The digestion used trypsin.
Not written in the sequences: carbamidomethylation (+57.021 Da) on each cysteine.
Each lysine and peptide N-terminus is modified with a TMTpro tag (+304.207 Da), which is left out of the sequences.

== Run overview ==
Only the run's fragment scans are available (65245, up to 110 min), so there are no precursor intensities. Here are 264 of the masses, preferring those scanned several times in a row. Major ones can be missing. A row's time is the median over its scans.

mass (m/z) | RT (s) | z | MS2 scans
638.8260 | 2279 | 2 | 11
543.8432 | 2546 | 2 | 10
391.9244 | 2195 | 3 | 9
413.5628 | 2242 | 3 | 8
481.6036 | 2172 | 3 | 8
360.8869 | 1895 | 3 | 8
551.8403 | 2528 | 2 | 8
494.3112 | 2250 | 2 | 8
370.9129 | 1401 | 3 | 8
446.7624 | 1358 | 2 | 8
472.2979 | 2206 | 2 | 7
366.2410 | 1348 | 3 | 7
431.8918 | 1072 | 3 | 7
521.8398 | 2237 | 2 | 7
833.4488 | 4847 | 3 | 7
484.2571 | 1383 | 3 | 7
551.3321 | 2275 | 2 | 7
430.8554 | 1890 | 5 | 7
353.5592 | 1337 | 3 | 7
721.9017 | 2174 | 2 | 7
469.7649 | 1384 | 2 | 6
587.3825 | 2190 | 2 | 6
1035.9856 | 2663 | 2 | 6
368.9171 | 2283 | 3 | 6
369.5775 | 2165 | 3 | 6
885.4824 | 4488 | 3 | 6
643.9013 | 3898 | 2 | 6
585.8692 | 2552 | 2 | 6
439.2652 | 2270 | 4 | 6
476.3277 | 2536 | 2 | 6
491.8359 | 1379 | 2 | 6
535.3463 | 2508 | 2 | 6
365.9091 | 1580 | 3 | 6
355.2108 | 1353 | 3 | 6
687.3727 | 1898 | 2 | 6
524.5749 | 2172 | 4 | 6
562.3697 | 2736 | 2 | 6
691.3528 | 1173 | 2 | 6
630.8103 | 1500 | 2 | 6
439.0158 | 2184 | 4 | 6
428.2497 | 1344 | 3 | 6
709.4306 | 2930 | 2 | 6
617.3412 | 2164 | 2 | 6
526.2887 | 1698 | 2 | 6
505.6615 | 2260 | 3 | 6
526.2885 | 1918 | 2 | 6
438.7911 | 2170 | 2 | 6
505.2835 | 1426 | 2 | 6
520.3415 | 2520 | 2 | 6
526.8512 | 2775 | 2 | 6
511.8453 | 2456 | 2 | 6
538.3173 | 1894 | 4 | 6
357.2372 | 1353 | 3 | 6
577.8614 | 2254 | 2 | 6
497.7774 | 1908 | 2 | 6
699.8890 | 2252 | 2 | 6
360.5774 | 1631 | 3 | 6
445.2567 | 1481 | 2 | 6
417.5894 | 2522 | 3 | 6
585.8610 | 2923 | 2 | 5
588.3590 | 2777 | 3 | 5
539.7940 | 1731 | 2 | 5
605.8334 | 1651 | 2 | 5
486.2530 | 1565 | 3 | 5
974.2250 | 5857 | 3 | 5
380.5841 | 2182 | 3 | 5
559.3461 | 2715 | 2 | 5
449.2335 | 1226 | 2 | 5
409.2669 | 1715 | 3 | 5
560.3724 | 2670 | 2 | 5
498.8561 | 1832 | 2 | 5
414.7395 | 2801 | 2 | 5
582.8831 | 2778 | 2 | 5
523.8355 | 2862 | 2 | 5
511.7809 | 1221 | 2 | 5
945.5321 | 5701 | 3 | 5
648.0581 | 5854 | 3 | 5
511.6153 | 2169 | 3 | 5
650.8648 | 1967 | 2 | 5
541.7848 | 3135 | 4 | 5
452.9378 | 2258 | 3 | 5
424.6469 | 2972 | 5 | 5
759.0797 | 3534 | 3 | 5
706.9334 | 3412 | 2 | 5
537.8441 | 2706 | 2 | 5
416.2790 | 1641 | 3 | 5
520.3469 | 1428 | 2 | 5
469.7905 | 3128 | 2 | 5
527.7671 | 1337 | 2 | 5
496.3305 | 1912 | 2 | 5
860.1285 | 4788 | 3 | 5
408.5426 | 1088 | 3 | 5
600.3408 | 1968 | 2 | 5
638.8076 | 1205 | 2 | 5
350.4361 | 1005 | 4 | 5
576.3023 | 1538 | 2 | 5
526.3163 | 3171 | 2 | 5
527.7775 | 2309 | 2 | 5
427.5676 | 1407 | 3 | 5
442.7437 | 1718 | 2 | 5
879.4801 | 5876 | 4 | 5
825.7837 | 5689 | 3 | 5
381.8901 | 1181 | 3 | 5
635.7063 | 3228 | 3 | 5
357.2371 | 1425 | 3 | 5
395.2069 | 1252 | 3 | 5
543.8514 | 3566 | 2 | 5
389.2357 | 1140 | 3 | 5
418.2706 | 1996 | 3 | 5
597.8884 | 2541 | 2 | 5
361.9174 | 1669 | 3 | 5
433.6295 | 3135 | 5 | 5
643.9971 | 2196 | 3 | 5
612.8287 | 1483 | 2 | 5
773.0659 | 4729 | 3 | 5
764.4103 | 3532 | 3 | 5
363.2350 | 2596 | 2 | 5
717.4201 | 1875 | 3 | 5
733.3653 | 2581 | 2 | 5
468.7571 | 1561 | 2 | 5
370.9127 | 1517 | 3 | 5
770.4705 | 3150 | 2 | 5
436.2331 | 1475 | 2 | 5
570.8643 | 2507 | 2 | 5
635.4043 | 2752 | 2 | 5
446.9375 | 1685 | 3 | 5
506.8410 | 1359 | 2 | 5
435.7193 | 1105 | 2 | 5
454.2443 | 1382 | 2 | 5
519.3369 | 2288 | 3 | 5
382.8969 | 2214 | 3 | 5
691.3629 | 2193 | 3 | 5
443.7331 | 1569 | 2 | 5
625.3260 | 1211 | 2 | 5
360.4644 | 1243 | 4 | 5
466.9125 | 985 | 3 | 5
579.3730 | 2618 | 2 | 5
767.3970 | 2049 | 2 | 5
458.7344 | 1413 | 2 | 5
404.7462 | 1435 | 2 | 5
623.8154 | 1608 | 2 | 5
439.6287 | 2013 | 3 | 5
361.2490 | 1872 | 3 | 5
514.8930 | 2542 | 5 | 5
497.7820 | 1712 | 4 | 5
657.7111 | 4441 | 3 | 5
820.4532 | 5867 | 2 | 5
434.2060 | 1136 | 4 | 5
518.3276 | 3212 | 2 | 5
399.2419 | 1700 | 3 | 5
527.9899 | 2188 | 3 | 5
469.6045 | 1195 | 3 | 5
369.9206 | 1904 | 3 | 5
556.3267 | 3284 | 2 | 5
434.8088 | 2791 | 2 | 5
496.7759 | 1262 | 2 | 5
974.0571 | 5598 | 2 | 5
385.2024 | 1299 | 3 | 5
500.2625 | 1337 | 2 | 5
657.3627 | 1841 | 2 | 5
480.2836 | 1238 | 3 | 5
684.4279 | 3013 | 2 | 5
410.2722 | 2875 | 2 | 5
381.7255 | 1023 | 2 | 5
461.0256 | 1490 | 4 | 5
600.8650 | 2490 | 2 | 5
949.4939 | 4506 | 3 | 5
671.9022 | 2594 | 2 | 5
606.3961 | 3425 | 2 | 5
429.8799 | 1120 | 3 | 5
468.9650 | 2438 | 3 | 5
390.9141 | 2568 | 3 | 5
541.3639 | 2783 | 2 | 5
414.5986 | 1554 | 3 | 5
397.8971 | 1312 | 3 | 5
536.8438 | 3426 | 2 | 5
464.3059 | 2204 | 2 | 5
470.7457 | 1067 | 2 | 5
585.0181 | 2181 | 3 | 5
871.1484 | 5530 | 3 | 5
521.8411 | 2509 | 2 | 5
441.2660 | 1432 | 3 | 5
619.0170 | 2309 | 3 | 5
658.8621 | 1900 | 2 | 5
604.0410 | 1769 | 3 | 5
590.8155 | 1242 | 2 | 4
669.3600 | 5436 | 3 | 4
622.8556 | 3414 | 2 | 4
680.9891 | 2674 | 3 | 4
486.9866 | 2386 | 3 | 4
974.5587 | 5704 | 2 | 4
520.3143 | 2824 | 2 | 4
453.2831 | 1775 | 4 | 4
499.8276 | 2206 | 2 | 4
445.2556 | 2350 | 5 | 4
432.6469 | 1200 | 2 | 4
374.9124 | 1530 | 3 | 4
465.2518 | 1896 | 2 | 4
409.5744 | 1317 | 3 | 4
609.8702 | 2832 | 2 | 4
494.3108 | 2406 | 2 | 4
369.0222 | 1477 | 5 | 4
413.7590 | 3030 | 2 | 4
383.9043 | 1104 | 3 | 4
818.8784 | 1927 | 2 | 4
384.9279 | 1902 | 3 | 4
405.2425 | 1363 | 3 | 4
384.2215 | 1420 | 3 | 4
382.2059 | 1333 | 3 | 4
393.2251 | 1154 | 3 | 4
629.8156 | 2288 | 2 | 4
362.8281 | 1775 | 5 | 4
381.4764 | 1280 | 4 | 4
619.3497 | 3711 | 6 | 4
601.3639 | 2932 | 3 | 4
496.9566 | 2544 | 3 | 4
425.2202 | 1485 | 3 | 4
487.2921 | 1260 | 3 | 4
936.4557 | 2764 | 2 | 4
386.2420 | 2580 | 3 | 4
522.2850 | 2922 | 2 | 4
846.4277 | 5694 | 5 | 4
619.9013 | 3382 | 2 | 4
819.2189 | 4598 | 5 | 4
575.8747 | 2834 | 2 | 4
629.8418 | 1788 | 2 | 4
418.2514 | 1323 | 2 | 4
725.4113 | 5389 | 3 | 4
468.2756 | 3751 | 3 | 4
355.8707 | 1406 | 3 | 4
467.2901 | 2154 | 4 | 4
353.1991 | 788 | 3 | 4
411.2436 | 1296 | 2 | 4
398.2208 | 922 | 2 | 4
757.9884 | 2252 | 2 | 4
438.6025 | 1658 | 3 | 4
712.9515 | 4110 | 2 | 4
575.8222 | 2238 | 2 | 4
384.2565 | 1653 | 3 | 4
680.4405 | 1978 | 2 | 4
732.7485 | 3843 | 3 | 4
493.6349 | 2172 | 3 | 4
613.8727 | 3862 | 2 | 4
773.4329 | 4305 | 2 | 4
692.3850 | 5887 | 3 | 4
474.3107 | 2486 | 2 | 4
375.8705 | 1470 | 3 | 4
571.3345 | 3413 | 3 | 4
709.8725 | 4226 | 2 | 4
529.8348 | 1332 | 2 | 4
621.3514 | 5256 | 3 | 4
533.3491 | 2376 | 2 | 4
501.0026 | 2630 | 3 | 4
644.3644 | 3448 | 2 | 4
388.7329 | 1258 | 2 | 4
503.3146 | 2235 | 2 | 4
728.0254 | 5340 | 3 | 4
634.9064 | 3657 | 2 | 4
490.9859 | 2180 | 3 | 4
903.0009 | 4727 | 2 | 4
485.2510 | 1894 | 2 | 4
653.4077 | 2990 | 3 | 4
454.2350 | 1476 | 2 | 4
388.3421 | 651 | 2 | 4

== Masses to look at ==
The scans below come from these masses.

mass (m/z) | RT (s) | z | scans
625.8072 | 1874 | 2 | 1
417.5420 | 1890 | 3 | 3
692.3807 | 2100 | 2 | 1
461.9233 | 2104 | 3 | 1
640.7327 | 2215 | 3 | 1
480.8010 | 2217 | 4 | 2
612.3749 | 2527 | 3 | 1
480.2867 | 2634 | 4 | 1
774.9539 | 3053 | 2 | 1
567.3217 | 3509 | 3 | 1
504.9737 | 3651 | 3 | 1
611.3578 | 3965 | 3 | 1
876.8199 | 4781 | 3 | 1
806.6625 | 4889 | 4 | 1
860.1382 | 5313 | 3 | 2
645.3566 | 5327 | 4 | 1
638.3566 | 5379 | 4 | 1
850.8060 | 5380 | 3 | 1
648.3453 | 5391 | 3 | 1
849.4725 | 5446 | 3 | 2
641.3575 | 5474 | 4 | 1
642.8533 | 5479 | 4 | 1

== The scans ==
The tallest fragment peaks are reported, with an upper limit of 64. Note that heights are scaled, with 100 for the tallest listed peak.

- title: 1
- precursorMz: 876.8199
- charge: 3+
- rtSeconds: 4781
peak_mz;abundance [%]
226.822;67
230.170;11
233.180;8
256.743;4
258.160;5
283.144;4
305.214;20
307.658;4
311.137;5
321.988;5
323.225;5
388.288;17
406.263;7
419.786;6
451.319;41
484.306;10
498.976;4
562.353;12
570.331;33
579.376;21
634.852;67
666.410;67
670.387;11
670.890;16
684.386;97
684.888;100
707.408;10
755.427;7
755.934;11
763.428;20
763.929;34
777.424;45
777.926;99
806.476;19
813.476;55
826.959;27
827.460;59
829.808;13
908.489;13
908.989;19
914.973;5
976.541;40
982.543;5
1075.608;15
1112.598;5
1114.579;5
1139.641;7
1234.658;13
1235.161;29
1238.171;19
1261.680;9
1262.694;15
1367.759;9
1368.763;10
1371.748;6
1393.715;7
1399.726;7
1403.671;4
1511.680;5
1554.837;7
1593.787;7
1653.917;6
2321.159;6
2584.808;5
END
Ranking: {"TKEGDEVWVYFSQK": "99%"}
What each peak is: 283.144 internal YF-CO, 305.214 whole tag, 311.137 internal YF, 406.263 b1, 419.786 b2^2, 451.319 y1, 484.306 b3^2, 562.353 y2-NH3, 570.331 b5^2, 579.376 y2, 634.852 b6^2, 666.410 y3, 684.386 b7^2, 684.888 b7^2 13C, 777.424 b8^2, 813.476 y4, 826.959 b9^2, 908.489 b10^2, 908.989 b10^2 13C, 976.541 y5, 1075.608 y6, 1261.680 y7, 1367.759 b7, 1368.763 b7 13C

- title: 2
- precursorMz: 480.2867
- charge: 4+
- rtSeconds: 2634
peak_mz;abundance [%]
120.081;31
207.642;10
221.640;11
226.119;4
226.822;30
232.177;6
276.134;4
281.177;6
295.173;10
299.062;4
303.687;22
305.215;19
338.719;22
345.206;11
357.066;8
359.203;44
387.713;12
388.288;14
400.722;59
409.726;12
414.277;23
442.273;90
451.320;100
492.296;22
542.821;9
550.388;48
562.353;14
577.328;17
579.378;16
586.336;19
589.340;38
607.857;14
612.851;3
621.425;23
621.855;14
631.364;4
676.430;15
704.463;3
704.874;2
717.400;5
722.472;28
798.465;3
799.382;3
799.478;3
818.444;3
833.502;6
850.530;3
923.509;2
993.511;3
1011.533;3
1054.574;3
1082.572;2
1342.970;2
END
Ranking: {"MDKTSAPQK": "99%"}
What each peak is: 305.215 whole tag, 338.719 y3^2, 451.320 y1, 492.296 b3^2, 542.821 b4^2, 562.353 y2-NH3, 577.328 b5-H2O^2, 579.378 y2, 586.336 b5^2, 612.851 b6-H2O^2, 621.855 b6^2, 676.430 y3
Looks chimeric with: HFQTAVK [z=3] - 550.388 y2, 589.340 b2, 621.425 y3, 717.400 b3, 722.472 y4, 818.444 b4, 850.530 y5

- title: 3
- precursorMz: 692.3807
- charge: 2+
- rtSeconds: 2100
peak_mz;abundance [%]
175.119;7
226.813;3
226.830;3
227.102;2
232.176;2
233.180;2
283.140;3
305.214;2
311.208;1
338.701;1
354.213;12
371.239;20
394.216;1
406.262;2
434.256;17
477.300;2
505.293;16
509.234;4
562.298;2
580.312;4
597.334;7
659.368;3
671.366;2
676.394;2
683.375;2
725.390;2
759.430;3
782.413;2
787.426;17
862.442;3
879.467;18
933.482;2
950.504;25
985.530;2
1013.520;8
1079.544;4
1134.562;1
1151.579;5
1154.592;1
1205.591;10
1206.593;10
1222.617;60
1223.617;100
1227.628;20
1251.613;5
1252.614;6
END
Ranking: {"EAPGQPEPVR": "99%"}
What each peak is: 175.119 y1, 227.102 internal PE, 283.140 internal PGQ, 305.214 whole tag, 354.213 y3-NH3, 371.239 y3, 406.262 a1, 434.256 b1, 477.300 a2, 505.293 b2, 509.234 internal PGQPE, 580.312 y5-NH3, 597.334 y5, 659.368 b4, 683.375 parent-H2O^2, 725.390 y6, 759.430 a5, 782.413 y7, 787.426 b5, 862.442 y8-NH3, 879.467 y8, 933.482 y9-NH3, 950.504 y9, 985.530 a7, 1013.520 b7

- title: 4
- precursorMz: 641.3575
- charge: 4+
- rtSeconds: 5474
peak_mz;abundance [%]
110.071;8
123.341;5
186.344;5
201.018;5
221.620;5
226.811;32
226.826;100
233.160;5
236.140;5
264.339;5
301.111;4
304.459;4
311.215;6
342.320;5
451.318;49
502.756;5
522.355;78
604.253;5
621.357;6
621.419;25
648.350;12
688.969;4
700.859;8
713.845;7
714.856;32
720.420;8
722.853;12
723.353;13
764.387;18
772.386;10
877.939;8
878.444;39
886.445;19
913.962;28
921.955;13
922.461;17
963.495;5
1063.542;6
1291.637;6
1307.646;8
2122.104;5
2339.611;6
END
Ranking: {"EVDWTQLDH(+15.99)VIDAVVAK": "35%", "EVDW(+15.99)TQLDHVIDAVVAK": "30%"}
Too few site-determining ions to place the modification firmly.
What each peak is (first sequence): 110.071 imm. H, 311.215 y3^2, 451.318 y1, 522.355 y2, 621.419 y3, 648.350 b3, 713.845 b9-H2O^2, 722.853 b9^2, 723.353 b9^2 13C, 772.386 b10^2, 886.445 b12^2, 921.955 b13^2, 922.461 b13^2 13C, 1063.542 b6, 1291.637 b8

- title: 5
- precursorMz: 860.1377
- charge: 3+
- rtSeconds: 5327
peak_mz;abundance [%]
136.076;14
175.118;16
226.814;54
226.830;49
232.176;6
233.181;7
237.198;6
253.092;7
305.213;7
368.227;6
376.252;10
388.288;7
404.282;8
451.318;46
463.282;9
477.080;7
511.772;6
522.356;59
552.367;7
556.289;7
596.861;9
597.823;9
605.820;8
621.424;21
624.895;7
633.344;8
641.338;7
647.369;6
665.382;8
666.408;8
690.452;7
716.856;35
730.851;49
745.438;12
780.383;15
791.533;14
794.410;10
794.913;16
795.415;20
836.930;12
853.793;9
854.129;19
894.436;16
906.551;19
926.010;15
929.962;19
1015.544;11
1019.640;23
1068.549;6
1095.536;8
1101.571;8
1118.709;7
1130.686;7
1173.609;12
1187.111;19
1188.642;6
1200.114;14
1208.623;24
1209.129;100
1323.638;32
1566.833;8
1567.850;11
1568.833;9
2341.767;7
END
Ranking: {"EVDW(+31.99)TQLDHVIDAVVAK": "80%"}
What each peak is: 305.213 whole tag, 451.318 y1, 522.356 y2, 621.424 y3, 730.851 b9^2, 780.383 b10^2, 791.533 y5, 836.930 b11^2, 854.129 parent-H2O^3, 894.436 b12^2, 906.551 y6, 929.962 b13^2, 1019.640 y7, 1095.536 b6, 1118.709 y8, 1208.623 b7, 1323.638 b8

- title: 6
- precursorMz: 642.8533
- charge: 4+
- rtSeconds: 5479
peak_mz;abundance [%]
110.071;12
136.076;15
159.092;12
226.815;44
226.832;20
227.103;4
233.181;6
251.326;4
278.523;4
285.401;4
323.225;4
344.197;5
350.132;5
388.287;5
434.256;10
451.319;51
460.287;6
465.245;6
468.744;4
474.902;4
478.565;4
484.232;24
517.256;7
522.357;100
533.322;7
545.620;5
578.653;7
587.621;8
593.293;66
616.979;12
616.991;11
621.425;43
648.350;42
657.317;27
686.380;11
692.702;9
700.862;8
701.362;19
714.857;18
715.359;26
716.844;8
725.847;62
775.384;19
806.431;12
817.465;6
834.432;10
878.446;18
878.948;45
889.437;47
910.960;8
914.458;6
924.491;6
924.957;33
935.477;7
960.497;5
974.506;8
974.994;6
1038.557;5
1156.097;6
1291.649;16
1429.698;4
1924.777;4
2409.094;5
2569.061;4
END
Ranking: {"EVDWTQLDHVIDAVVAK and a sodium ion in place of a proton (+21.982 Da), position not fixed by the fragments": "90%"}
What each peak is: 110.071 imm. H, 159.092 imm. W, 434.256 b1, 451.319 y1, 465.245 internal HVID, 522.357 y2, 533.322 b2, 621.425 y3, 648.350 b3, 716.844 b9-H2O^2, 725.847 b9^2, 775.384 b10^2, 806.431 a4, 817.465 y12^2, 834.432 b4, 889.437 b12^2, 924.957 b13^2, 935.477 b5

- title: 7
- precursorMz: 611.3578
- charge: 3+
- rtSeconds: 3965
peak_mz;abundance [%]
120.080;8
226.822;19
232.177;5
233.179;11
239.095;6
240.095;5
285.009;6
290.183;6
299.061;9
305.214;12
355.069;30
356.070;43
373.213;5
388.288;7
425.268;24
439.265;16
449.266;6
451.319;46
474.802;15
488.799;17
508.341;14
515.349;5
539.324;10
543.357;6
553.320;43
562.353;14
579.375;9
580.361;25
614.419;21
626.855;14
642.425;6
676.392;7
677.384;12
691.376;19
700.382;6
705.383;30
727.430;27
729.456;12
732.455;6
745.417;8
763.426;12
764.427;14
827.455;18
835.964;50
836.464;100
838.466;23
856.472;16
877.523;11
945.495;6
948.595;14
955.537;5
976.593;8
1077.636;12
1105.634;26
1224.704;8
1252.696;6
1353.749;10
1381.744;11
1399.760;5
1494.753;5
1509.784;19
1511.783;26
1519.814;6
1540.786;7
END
Ranking: {"RVVSMVEFEK": "99%"}
What each peak is: 120.080 imm. F, 305.214 whole tag, 439.265 b5^2, 451.319 y1, 488.799 b6^2, 543.357 b2-NH3, 553.320 b7^2, 562.353 y2-H2O, 580.361 y2, 626.855 b8^2, 642.425 b3-NH3, 691.376 b9^2, 727.430 y3, 729.456 b4-NH3, 838.466 y4-H2O, 856.472 y4, 877.523 b5, 948.595 a6, 955.537 y5, 976.593 b6, 1077.636 a7, 1105.634 b7, 1224.704 a8, 1252.696 b8, 1353.749 y9-H2O, 1381.744 b9

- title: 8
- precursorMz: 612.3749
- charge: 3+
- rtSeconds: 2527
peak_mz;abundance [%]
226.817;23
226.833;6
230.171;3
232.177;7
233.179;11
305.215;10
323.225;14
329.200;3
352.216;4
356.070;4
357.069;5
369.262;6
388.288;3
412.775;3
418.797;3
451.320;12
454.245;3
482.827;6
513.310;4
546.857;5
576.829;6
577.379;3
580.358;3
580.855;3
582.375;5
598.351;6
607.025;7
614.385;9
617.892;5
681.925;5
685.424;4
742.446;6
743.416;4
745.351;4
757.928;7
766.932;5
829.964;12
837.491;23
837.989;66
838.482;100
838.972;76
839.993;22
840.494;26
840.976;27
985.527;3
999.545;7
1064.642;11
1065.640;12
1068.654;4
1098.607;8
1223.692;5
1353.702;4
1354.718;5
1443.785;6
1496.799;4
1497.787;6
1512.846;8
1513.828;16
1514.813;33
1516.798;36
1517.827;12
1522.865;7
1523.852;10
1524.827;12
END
Ranking: {"KVQQAAQQAVR": "90%"}
What each peak is: 305.215 whole tag, 369.262 b1^2, 418.797 b2^2, 482.827 b3^2, 546.857 b4^2, 582.375 b5^2, 617.892 b6^2, 681.925 b7^2, 743.416 y7, 999.545 y9, 1098.607 y10

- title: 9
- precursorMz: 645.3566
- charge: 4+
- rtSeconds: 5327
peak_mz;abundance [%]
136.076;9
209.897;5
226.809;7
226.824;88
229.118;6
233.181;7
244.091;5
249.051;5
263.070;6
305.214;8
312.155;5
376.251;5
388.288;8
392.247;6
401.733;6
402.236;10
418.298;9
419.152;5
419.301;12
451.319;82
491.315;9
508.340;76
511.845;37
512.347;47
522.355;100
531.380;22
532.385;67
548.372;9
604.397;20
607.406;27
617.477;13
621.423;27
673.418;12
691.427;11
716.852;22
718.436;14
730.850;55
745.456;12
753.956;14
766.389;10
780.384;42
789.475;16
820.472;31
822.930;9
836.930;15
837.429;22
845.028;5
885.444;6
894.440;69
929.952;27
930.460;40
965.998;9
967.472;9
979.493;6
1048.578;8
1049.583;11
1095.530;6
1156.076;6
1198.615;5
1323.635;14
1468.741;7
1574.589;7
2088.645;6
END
Compared with scan 6, the neutral mass is about 10.01 Da heavier. Recurring here: that scan's y1, y2 and y3. Shifted by that mass, divided by the ion's charge: scan 6's b9^2 to 730.850, b10^2 to 780.384, b12^2 to 894.440, b13^2 to 929.952.
Ranking: {"EVDW(+31.99)TQLDHVIDAVVAK": "80%"}
What each peak is: 305.214 whole tag, 451.319 y1, 522.355 y2, 604.397 y3-NH3, 621.423 y3, 730.850 b9^2, 780.384 b10^2, 836.930 b11^2, 837.429 b11^2 13C, 894.440 b12^2, 929.952 b13^2, 930.460 b13^2 13C, 967.472 b5, 979.493 b14^2, 1095.530 b6, 1323.635 b8

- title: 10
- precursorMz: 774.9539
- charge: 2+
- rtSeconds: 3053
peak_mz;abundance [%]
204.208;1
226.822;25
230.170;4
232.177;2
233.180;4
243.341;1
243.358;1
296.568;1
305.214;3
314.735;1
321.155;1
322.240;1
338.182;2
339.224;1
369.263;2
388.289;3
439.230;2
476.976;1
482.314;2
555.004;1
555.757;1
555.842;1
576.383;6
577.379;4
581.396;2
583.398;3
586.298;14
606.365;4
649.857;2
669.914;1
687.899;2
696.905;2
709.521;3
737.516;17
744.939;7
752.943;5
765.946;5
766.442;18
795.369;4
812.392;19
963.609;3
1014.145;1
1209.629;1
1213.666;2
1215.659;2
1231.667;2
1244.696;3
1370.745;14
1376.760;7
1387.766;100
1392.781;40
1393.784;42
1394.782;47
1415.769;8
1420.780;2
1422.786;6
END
Ranking: {"KPEFTYR": "95%"}
What each peak is: 305.214 whole tag, 321.155 y2-NH3, 338.182 y2, 439.230 y3, 555.842 b4^2, 586.298 y4, 606.365 b5^2, 687.899 b6^2, 709.521 a1, 737.516 b1, 765.946 parent-H2O^2, 766.442 parent-NH3^2, 795.369 y6-NH3, 812.392 y6, 963.609 b3

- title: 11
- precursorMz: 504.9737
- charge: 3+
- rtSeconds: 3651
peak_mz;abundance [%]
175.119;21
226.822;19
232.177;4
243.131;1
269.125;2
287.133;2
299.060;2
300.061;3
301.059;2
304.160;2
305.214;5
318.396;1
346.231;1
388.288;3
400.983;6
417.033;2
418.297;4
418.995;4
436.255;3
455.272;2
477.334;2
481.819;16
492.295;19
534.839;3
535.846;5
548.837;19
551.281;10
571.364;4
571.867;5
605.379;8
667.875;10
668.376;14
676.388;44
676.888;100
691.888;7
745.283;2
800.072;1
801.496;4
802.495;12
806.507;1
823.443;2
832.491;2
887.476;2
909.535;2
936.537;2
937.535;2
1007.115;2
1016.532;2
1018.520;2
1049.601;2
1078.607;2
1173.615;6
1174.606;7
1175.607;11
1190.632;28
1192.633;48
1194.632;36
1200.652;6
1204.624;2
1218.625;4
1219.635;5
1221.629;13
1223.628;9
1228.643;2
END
Ranking: {"MDKLLER": "99%"}
What each peak is: 175.119 y1, 287.133 y2-NH3, 304.160 y2, 305.214 whole tag, 436.255 b1, 481.819 y5^2, 492.295 b3^2, 548.837 b4^2, 551.281 b2, 605.379 b5^2

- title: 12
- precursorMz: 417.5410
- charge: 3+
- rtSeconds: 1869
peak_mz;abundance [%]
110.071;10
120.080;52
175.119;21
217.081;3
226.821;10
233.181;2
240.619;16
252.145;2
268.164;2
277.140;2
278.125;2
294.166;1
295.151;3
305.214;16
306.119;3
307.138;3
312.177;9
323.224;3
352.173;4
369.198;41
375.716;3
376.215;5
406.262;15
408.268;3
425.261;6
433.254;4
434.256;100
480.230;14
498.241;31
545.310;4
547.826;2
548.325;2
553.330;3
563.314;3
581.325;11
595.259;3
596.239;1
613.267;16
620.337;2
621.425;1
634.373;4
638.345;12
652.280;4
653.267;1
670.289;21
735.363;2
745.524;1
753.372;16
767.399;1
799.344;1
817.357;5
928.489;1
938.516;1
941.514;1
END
Ranking: {"EFGDEGHR": "99%"}
What each peak is: 110.071 imm. H, 120.080 imm. F, 175.119 y1, 240.619 y4-H2O^2, 294.166 y2-H2O, 295.151 y2-NH3, 305.214 whole tag, 307.138 y5^2, 312.177 y2, 352.173 y3-NH3, 369.198 y3, 406.262 a1, 434.256 b1, 480.230 y4-H2O, 498.241 y4, 553.330 a2, 563.314 b2-H2O, 581.325 b2, 595.259 y5-H2O, 596.239 y5-NH3, 613.267 y5, 620.337 b3-H2O, 638.345 b3, 652.280 y6-H2O, 653.267 y6-NH3, 670.289 y6, 735.363 b4-H2O, 753.372 b4, 799.344 y7-H2O, 817.357 y7

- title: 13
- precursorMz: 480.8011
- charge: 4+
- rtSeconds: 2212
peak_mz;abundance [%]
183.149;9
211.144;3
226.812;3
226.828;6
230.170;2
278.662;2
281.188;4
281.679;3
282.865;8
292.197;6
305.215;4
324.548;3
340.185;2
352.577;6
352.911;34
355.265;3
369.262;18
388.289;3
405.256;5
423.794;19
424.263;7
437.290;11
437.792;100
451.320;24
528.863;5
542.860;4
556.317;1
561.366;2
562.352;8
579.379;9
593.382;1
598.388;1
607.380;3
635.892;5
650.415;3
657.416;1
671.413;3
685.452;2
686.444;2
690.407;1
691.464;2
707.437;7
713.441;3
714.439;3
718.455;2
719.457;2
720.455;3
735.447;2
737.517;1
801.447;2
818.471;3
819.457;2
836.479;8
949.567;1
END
Ranking: {"KHPIEGAQK": "99%"}
What each peak is: 183.149 internal PI-CO, 211.144 internal PI, 281.679 y2-NH3^2, 292.197 b2^3, 305.215 whole tag, 324.548 b3^3, 340.185 internal PIE, 369.262 b1^2, 405.256 b5^3, 424.263 b6^3, 437.792 b2^2, 451.320 y1, 542.860 b4^2, 561.366 y2-H2O, 562.352 y2-NH3, 579.379 y2, 607.380 b5^2, 635.892 b6^2, 650.415 y3, 671.413 b7^2, 690.407 y4-NH3, 707.437 y4, 735.447 b8^2, 737.517 b1, 818.471 y5-H2O, 819.457 y5-NH3, 836.479 y5, 949.567 y6

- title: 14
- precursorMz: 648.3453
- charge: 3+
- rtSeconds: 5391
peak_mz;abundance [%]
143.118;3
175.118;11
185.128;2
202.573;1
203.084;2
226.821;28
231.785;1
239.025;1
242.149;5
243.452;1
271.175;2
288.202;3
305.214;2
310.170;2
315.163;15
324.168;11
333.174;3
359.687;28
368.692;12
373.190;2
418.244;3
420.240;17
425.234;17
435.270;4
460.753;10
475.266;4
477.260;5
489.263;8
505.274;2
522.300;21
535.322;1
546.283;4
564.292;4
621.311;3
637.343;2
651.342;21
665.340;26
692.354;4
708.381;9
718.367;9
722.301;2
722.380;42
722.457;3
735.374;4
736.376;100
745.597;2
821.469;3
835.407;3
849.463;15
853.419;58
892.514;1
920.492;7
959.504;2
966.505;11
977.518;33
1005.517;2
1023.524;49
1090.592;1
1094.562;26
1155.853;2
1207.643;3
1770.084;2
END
Ranking: {"N(+0.98)GSTAIAGIMAESFLR": "99%"}
What each peak is: 175.118 y1, 185.128 internal AI, 203.084 internal MA, 242.149 internal IAG, 271.175 y2-NH3, 288.202 y2, 305.214 whole tag, 373.190 internal AGIM, 418.244 y3-NH3, 420.240 b1, 435.270 y3, 477.260 b2, 505.274 y4-NH3, 522.300 y4, 546.283 b3-H2O, 564.292 b3, 637.343 a4, 651.342 y5, 665.340 b4, 708.381 a5, 718.367 b5-H2O, 722.380 y6, 736.376 b5, 821.469 a6, 835.407 y7-H2O, 849.463 b6, 853.419 y7, 920.492 b7, 959.504 b8-H2O, 966.505 y8, 977.518 b8, 1005.517 y9-H2O, 1023.524 y9, 1090.592 b9, 1094.562 y10, 1207.643 y11

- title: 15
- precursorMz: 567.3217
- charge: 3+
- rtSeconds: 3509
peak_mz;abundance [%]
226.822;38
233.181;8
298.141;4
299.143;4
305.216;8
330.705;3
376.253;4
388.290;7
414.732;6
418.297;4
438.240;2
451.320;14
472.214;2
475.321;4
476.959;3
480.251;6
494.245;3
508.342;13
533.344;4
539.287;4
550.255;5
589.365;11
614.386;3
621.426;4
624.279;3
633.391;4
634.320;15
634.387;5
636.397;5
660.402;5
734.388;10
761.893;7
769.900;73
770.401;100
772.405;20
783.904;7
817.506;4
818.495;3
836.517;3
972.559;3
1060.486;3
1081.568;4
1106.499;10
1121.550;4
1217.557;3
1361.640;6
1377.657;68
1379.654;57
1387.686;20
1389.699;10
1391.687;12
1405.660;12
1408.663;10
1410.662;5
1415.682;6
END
Ranking: {"AVNAQCMIGK": "90%"}
What each peak is: 305.216 whole tag, 376.253 b1, 451.320 y1, 475.321 b2, 508.342 y2, 589.365 b3, 621.426 y3, 660.402 b4

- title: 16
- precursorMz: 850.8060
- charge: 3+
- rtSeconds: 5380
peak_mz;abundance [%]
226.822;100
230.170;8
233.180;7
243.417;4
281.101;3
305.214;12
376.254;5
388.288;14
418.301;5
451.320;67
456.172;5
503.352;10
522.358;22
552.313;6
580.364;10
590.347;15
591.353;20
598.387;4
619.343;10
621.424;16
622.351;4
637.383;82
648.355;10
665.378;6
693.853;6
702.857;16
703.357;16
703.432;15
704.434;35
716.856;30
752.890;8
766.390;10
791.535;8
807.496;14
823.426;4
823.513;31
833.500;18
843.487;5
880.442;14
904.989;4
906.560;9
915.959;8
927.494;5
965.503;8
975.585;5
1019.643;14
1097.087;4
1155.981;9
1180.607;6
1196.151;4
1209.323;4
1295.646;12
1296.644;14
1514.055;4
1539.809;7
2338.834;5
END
Relative to scan 6, this peptide measures about 17.99 Da lighter. Recurring here: that scan's b3, y1, y2 and y3. Shifted by that mass, divided by the ion's charge: that scan's b9^2 to 716.856, b10^2 to 766.390, b12^2 to 880.442, b13^2 to 915.959.
Ranking: {"EVDW(+3.99)TQLDHVIDAVVAK": "85%"}
What each peak is: 305.214 whole tag, 451.320 y1, 522.358 y2, 621.424 y3, 648.355 b3, 716.856 b9^2, 766.390 b10^2, 791.535 y5, 880.442 b12^2, 906.560 y6, 915.959 b13^2, 965.503 b14^2, 1019.643 y7, 1180.607 b7, 1295.646 b8, 1296.644 b8 13C

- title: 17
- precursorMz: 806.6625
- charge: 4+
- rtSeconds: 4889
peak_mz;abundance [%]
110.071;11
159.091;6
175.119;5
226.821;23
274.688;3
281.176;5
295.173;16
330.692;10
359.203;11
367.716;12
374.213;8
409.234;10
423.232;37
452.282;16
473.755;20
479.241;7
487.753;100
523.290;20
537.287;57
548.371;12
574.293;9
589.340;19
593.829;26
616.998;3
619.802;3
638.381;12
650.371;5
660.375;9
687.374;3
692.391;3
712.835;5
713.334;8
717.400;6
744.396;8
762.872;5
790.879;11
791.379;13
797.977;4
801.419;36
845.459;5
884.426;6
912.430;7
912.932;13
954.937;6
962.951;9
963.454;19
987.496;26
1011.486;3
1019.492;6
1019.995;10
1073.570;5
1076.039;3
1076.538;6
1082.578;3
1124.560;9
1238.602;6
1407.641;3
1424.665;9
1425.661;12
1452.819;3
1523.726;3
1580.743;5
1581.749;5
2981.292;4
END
Ranking: {"FHAGQEVLLTGWGVGENHWGGLAEQAR": "99%"}
What each peak is: 110.071 imm. H, 159.091 imm. W, 175.119 y1, 295.173 b2^2, 330.692 b3^2, 359.203 b4^2, 374.213 y3, 423.232 b5^2, 452.282 b1, 479.241 b6-NH3^2, 487.753 b6^2, 537.287 b7^2, 574.293 y5, 589.340 b2, 593.829 b8^2, 619.802 y11^2, 650.371 b9^2, 660.375 b3, 687.374 y6, 712.835 y13^2, 713.334 y13^2 13C, 717.400 b4, 744.396 y7, 790.879 y15^2, 791.379 y15^2 13C, 801.419 y8, 845.459 b5, 912.430 y17^2, 912.932 y17^2 13C, 962.951 y18^2, 963.454 y18^2 13C, 987.496 y9, 1019.492 y19^2, 1019.995 y19^2 13C, 1073.570 b7, 1076.039 y20^2, 1076.538 y20^2 13C, 1124.560 y10, 1238.602 y11, 1407.641 y13-NH3, 1424.665 y13, 1425.661 y13 13C, 1523.726 y14, 1580.743 y15, 1581.749 y15 13C

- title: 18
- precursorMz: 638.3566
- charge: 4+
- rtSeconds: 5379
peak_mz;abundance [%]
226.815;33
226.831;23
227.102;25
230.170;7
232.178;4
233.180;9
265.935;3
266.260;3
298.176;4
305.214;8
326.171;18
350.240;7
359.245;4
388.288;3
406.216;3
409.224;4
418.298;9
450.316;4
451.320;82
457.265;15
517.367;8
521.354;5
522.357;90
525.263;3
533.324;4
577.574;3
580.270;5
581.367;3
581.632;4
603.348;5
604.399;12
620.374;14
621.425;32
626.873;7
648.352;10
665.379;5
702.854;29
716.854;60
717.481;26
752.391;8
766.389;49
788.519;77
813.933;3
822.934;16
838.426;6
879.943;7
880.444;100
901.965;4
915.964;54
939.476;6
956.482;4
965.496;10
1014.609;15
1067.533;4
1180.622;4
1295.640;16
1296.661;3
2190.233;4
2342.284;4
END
Same neutral mass as scan 16, at another charge and at about the same time. Shared peaks include scan 16's b9^2, b10^2, b12^2, b13^2, b14^2, y1, y2 and y3.
Ranking: {"EVDW(+3.99)TQLDHVIDAVVAK": "90%"}
What each peak is: 305.214 whole tag, 451.320 y1, 522.357 y2, 533.324 b2, 604.399 y3-NH3, 621.425 y3, 648.352 b3, 716.854 b9^2, 766.389 b10^2, 813.933 b11-H2O^2, 822.934 b11^2, 838.426 b4, 880.444 b12^2, 915.964 b13^2, 939.476 b5, 965.496 b14^2, 1067.533 b6, 1180.622 b7, 1295.640 b8

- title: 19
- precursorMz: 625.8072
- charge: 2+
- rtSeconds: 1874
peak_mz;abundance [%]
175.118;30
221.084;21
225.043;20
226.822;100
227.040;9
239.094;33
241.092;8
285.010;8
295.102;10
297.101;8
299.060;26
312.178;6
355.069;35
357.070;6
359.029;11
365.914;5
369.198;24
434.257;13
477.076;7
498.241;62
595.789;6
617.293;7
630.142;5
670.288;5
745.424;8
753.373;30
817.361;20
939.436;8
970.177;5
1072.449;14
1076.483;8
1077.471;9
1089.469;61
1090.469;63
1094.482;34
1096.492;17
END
Same neutral mass as scan 12, in a different charge state and at about the same time. The peaks in common include scan 12's b1, b4, y1, y2, y3, y4, y6 and y7.
Ranking: {"EFGDEGHR": "99%"}
What each peak is: 175.118 y1, 312.178 y2, 369.198 y3, 434.257 b1, 498.241 y4, 617.293 parent-NH3^2, 670.288 y6, 753.373 b4, 817.361 y7, 939.436 b6, 1076.483 b7

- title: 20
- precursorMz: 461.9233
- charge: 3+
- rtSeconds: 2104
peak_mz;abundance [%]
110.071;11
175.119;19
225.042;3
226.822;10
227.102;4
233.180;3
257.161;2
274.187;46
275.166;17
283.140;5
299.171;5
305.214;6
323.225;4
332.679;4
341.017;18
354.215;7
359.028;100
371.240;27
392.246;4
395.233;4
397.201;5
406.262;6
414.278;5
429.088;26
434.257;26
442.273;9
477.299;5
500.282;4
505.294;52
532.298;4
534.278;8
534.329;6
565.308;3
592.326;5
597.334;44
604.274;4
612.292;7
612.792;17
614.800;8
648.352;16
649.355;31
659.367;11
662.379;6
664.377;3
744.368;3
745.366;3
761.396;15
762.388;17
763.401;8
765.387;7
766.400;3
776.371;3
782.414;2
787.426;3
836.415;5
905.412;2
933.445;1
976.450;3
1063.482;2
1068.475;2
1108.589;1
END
The same neutral mass as scan 3, in a different charge state and at about the same time. Shared peaks include scan 3's b1, b2, b4, b5, y1, y3, y5 and y7.
Ranking: {"EAPGQPEPVR": "99%"}
What each peak is: 175.119 y1, 257.161 y2-NH3, 274.187 y2, 283.140 internal PGQ, 299.171 y5^2, 305.214 whole tag, 354.215 y3-NH3, 371.240 y3, 406.262 a1, 434.257 b1, 477.299 a2, 500.282 y4, 505.294 b2, 597.334 y5, 659.367 b4, 765.387 y7-NH3, 782.414 y7, 787.426 b5

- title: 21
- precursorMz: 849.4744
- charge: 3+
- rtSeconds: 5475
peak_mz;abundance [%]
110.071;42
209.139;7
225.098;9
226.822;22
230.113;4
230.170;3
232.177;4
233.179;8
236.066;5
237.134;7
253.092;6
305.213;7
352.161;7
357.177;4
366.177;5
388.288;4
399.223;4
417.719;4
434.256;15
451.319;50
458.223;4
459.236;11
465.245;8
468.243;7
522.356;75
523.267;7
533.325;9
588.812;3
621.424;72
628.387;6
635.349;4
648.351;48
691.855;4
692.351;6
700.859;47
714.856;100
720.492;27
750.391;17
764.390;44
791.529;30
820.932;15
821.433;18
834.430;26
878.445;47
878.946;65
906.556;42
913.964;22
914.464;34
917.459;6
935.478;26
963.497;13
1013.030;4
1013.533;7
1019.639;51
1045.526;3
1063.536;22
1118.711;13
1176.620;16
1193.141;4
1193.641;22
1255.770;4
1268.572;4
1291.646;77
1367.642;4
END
Against scan 16, the neutral mass is about 3.99 Da lighter. Shared peaks include that scan's b3, y1, y2, y3, y5, y6 and y7. Moved by the same mass, divided by the ion's charge: that scan's b7 to 1176.620, b8 to 1291.646, b9^2 to 714.856, b10^2 to 764.390, b12^2 to 878.445.
Ranking: {"EVDWTQLDHVIDAVVAK": "99%"}
What each peak is: 110.071 imm. H, 209.139 internal HV-CO, 225.098 internal DH-CO, 230.113 internal TQ, 237.134 internal HV, 253.092 internal DH, 305.213 whole tag, 352.161 internal DHV, 357.177 internal QLD, 366.177 internal LDH, 399.223 internal VIDA, 434.256 b1, 451.319 y1, 458.223 internal TQLD, 465.245 internal LDHV, 522.356 y2, 533.325 b2, 621.424 y3, 628.387 y9^2, 648.351 b3, 714.856 b9^2, 720.492 y4, 764.390 b10^2, 791.529 y5, 820.932 b11^2, 821.433 b11^2 13C, 834.430 b4, 878.445 b12^2, 878.946 b12^2 13C, 906.556 y6, 913.964 b13^2, 914.464 b13^2 13C, 917.459 b5-H2O, 935.478 b5, 963.497 b14^2, 1013.030 b15^2, 1013.533 b15^2 13C, 1019.639 y7, 1045.526 b6-H2O, 1063.536 b6, 1118.711 y8, 1176.620 b7, 1255.770 y9, 1291.646 b8

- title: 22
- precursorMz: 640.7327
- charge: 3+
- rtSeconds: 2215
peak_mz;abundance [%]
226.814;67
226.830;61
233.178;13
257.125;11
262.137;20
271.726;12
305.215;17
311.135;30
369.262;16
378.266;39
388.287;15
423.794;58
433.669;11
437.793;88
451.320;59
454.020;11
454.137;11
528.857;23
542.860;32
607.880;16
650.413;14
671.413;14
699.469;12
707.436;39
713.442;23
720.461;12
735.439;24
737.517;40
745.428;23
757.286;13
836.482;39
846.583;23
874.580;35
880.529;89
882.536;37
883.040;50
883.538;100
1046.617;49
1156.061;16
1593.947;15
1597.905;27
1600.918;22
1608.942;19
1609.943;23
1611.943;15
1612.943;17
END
The same neutral mass as scan 13, at another charge and at about the same time. Recurring here: scan 13's b2^2, b4^2, b7^2, b8^2, y1, y3, y4 and y5.
Ranking: {"KHPIEGAQK": "99%"}
What each peak is: 257.125 internal GAQ, 305.215 whole tag, 369.262 b1^2, 437.793 b2^2, 451.320 y1, 542.860 b4^2, 650.413 y3, 671.413 b7^2, 707.436 y4, 735.439 b8^2, 737.517 b1, 836.482 y5, 846.583 a2, 874.580 b2, 1046.617 y7

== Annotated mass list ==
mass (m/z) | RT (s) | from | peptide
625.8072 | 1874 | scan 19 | EFGDEGHR
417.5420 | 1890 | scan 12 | EFGDEGHR
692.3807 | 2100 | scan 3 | EAPGQPEPVR
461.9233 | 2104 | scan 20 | EAPGQPEPVR
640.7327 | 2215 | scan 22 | KHPIEGAQK
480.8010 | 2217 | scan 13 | KHPIEGAQK
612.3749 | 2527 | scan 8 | KVQQAAQQAVR
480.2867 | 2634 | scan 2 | MDKTSAPQK
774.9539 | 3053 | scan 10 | KPEFTYR
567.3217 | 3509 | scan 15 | AVNAQCMIGK
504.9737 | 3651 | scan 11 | MDKLLER
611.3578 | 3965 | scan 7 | RVVSMVEFEK
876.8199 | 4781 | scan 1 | TKEGDEVWVYFSQK
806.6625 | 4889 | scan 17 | FHAGQEVLLTGWGVGENHWGGLAEQAR
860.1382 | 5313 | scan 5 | EVDW(+31.99)TQLDHVIDAVVAK (uncertain)
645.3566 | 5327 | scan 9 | EVDW(+31.99)TQLDHVIDAVVAK (uncertain)
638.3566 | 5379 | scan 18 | EVDW(+3.99)TQLDHVIDAVVAK
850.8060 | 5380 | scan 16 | EVDW(+3.99)TQLDHVIDAVVAK
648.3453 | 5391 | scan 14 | N(+0.98)GSTAIAGIMAESFLR
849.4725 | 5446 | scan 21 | EVDWTQLDHVIDAVVAK
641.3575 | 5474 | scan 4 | EVDWTQLDH(+15.99)VIDAVVAK (only a guess)
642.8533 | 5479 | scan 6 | EVDWTQLDHVIDAVVAK and a sodium ion in place of a proton (+21.982 Da), position not fixed by the fragments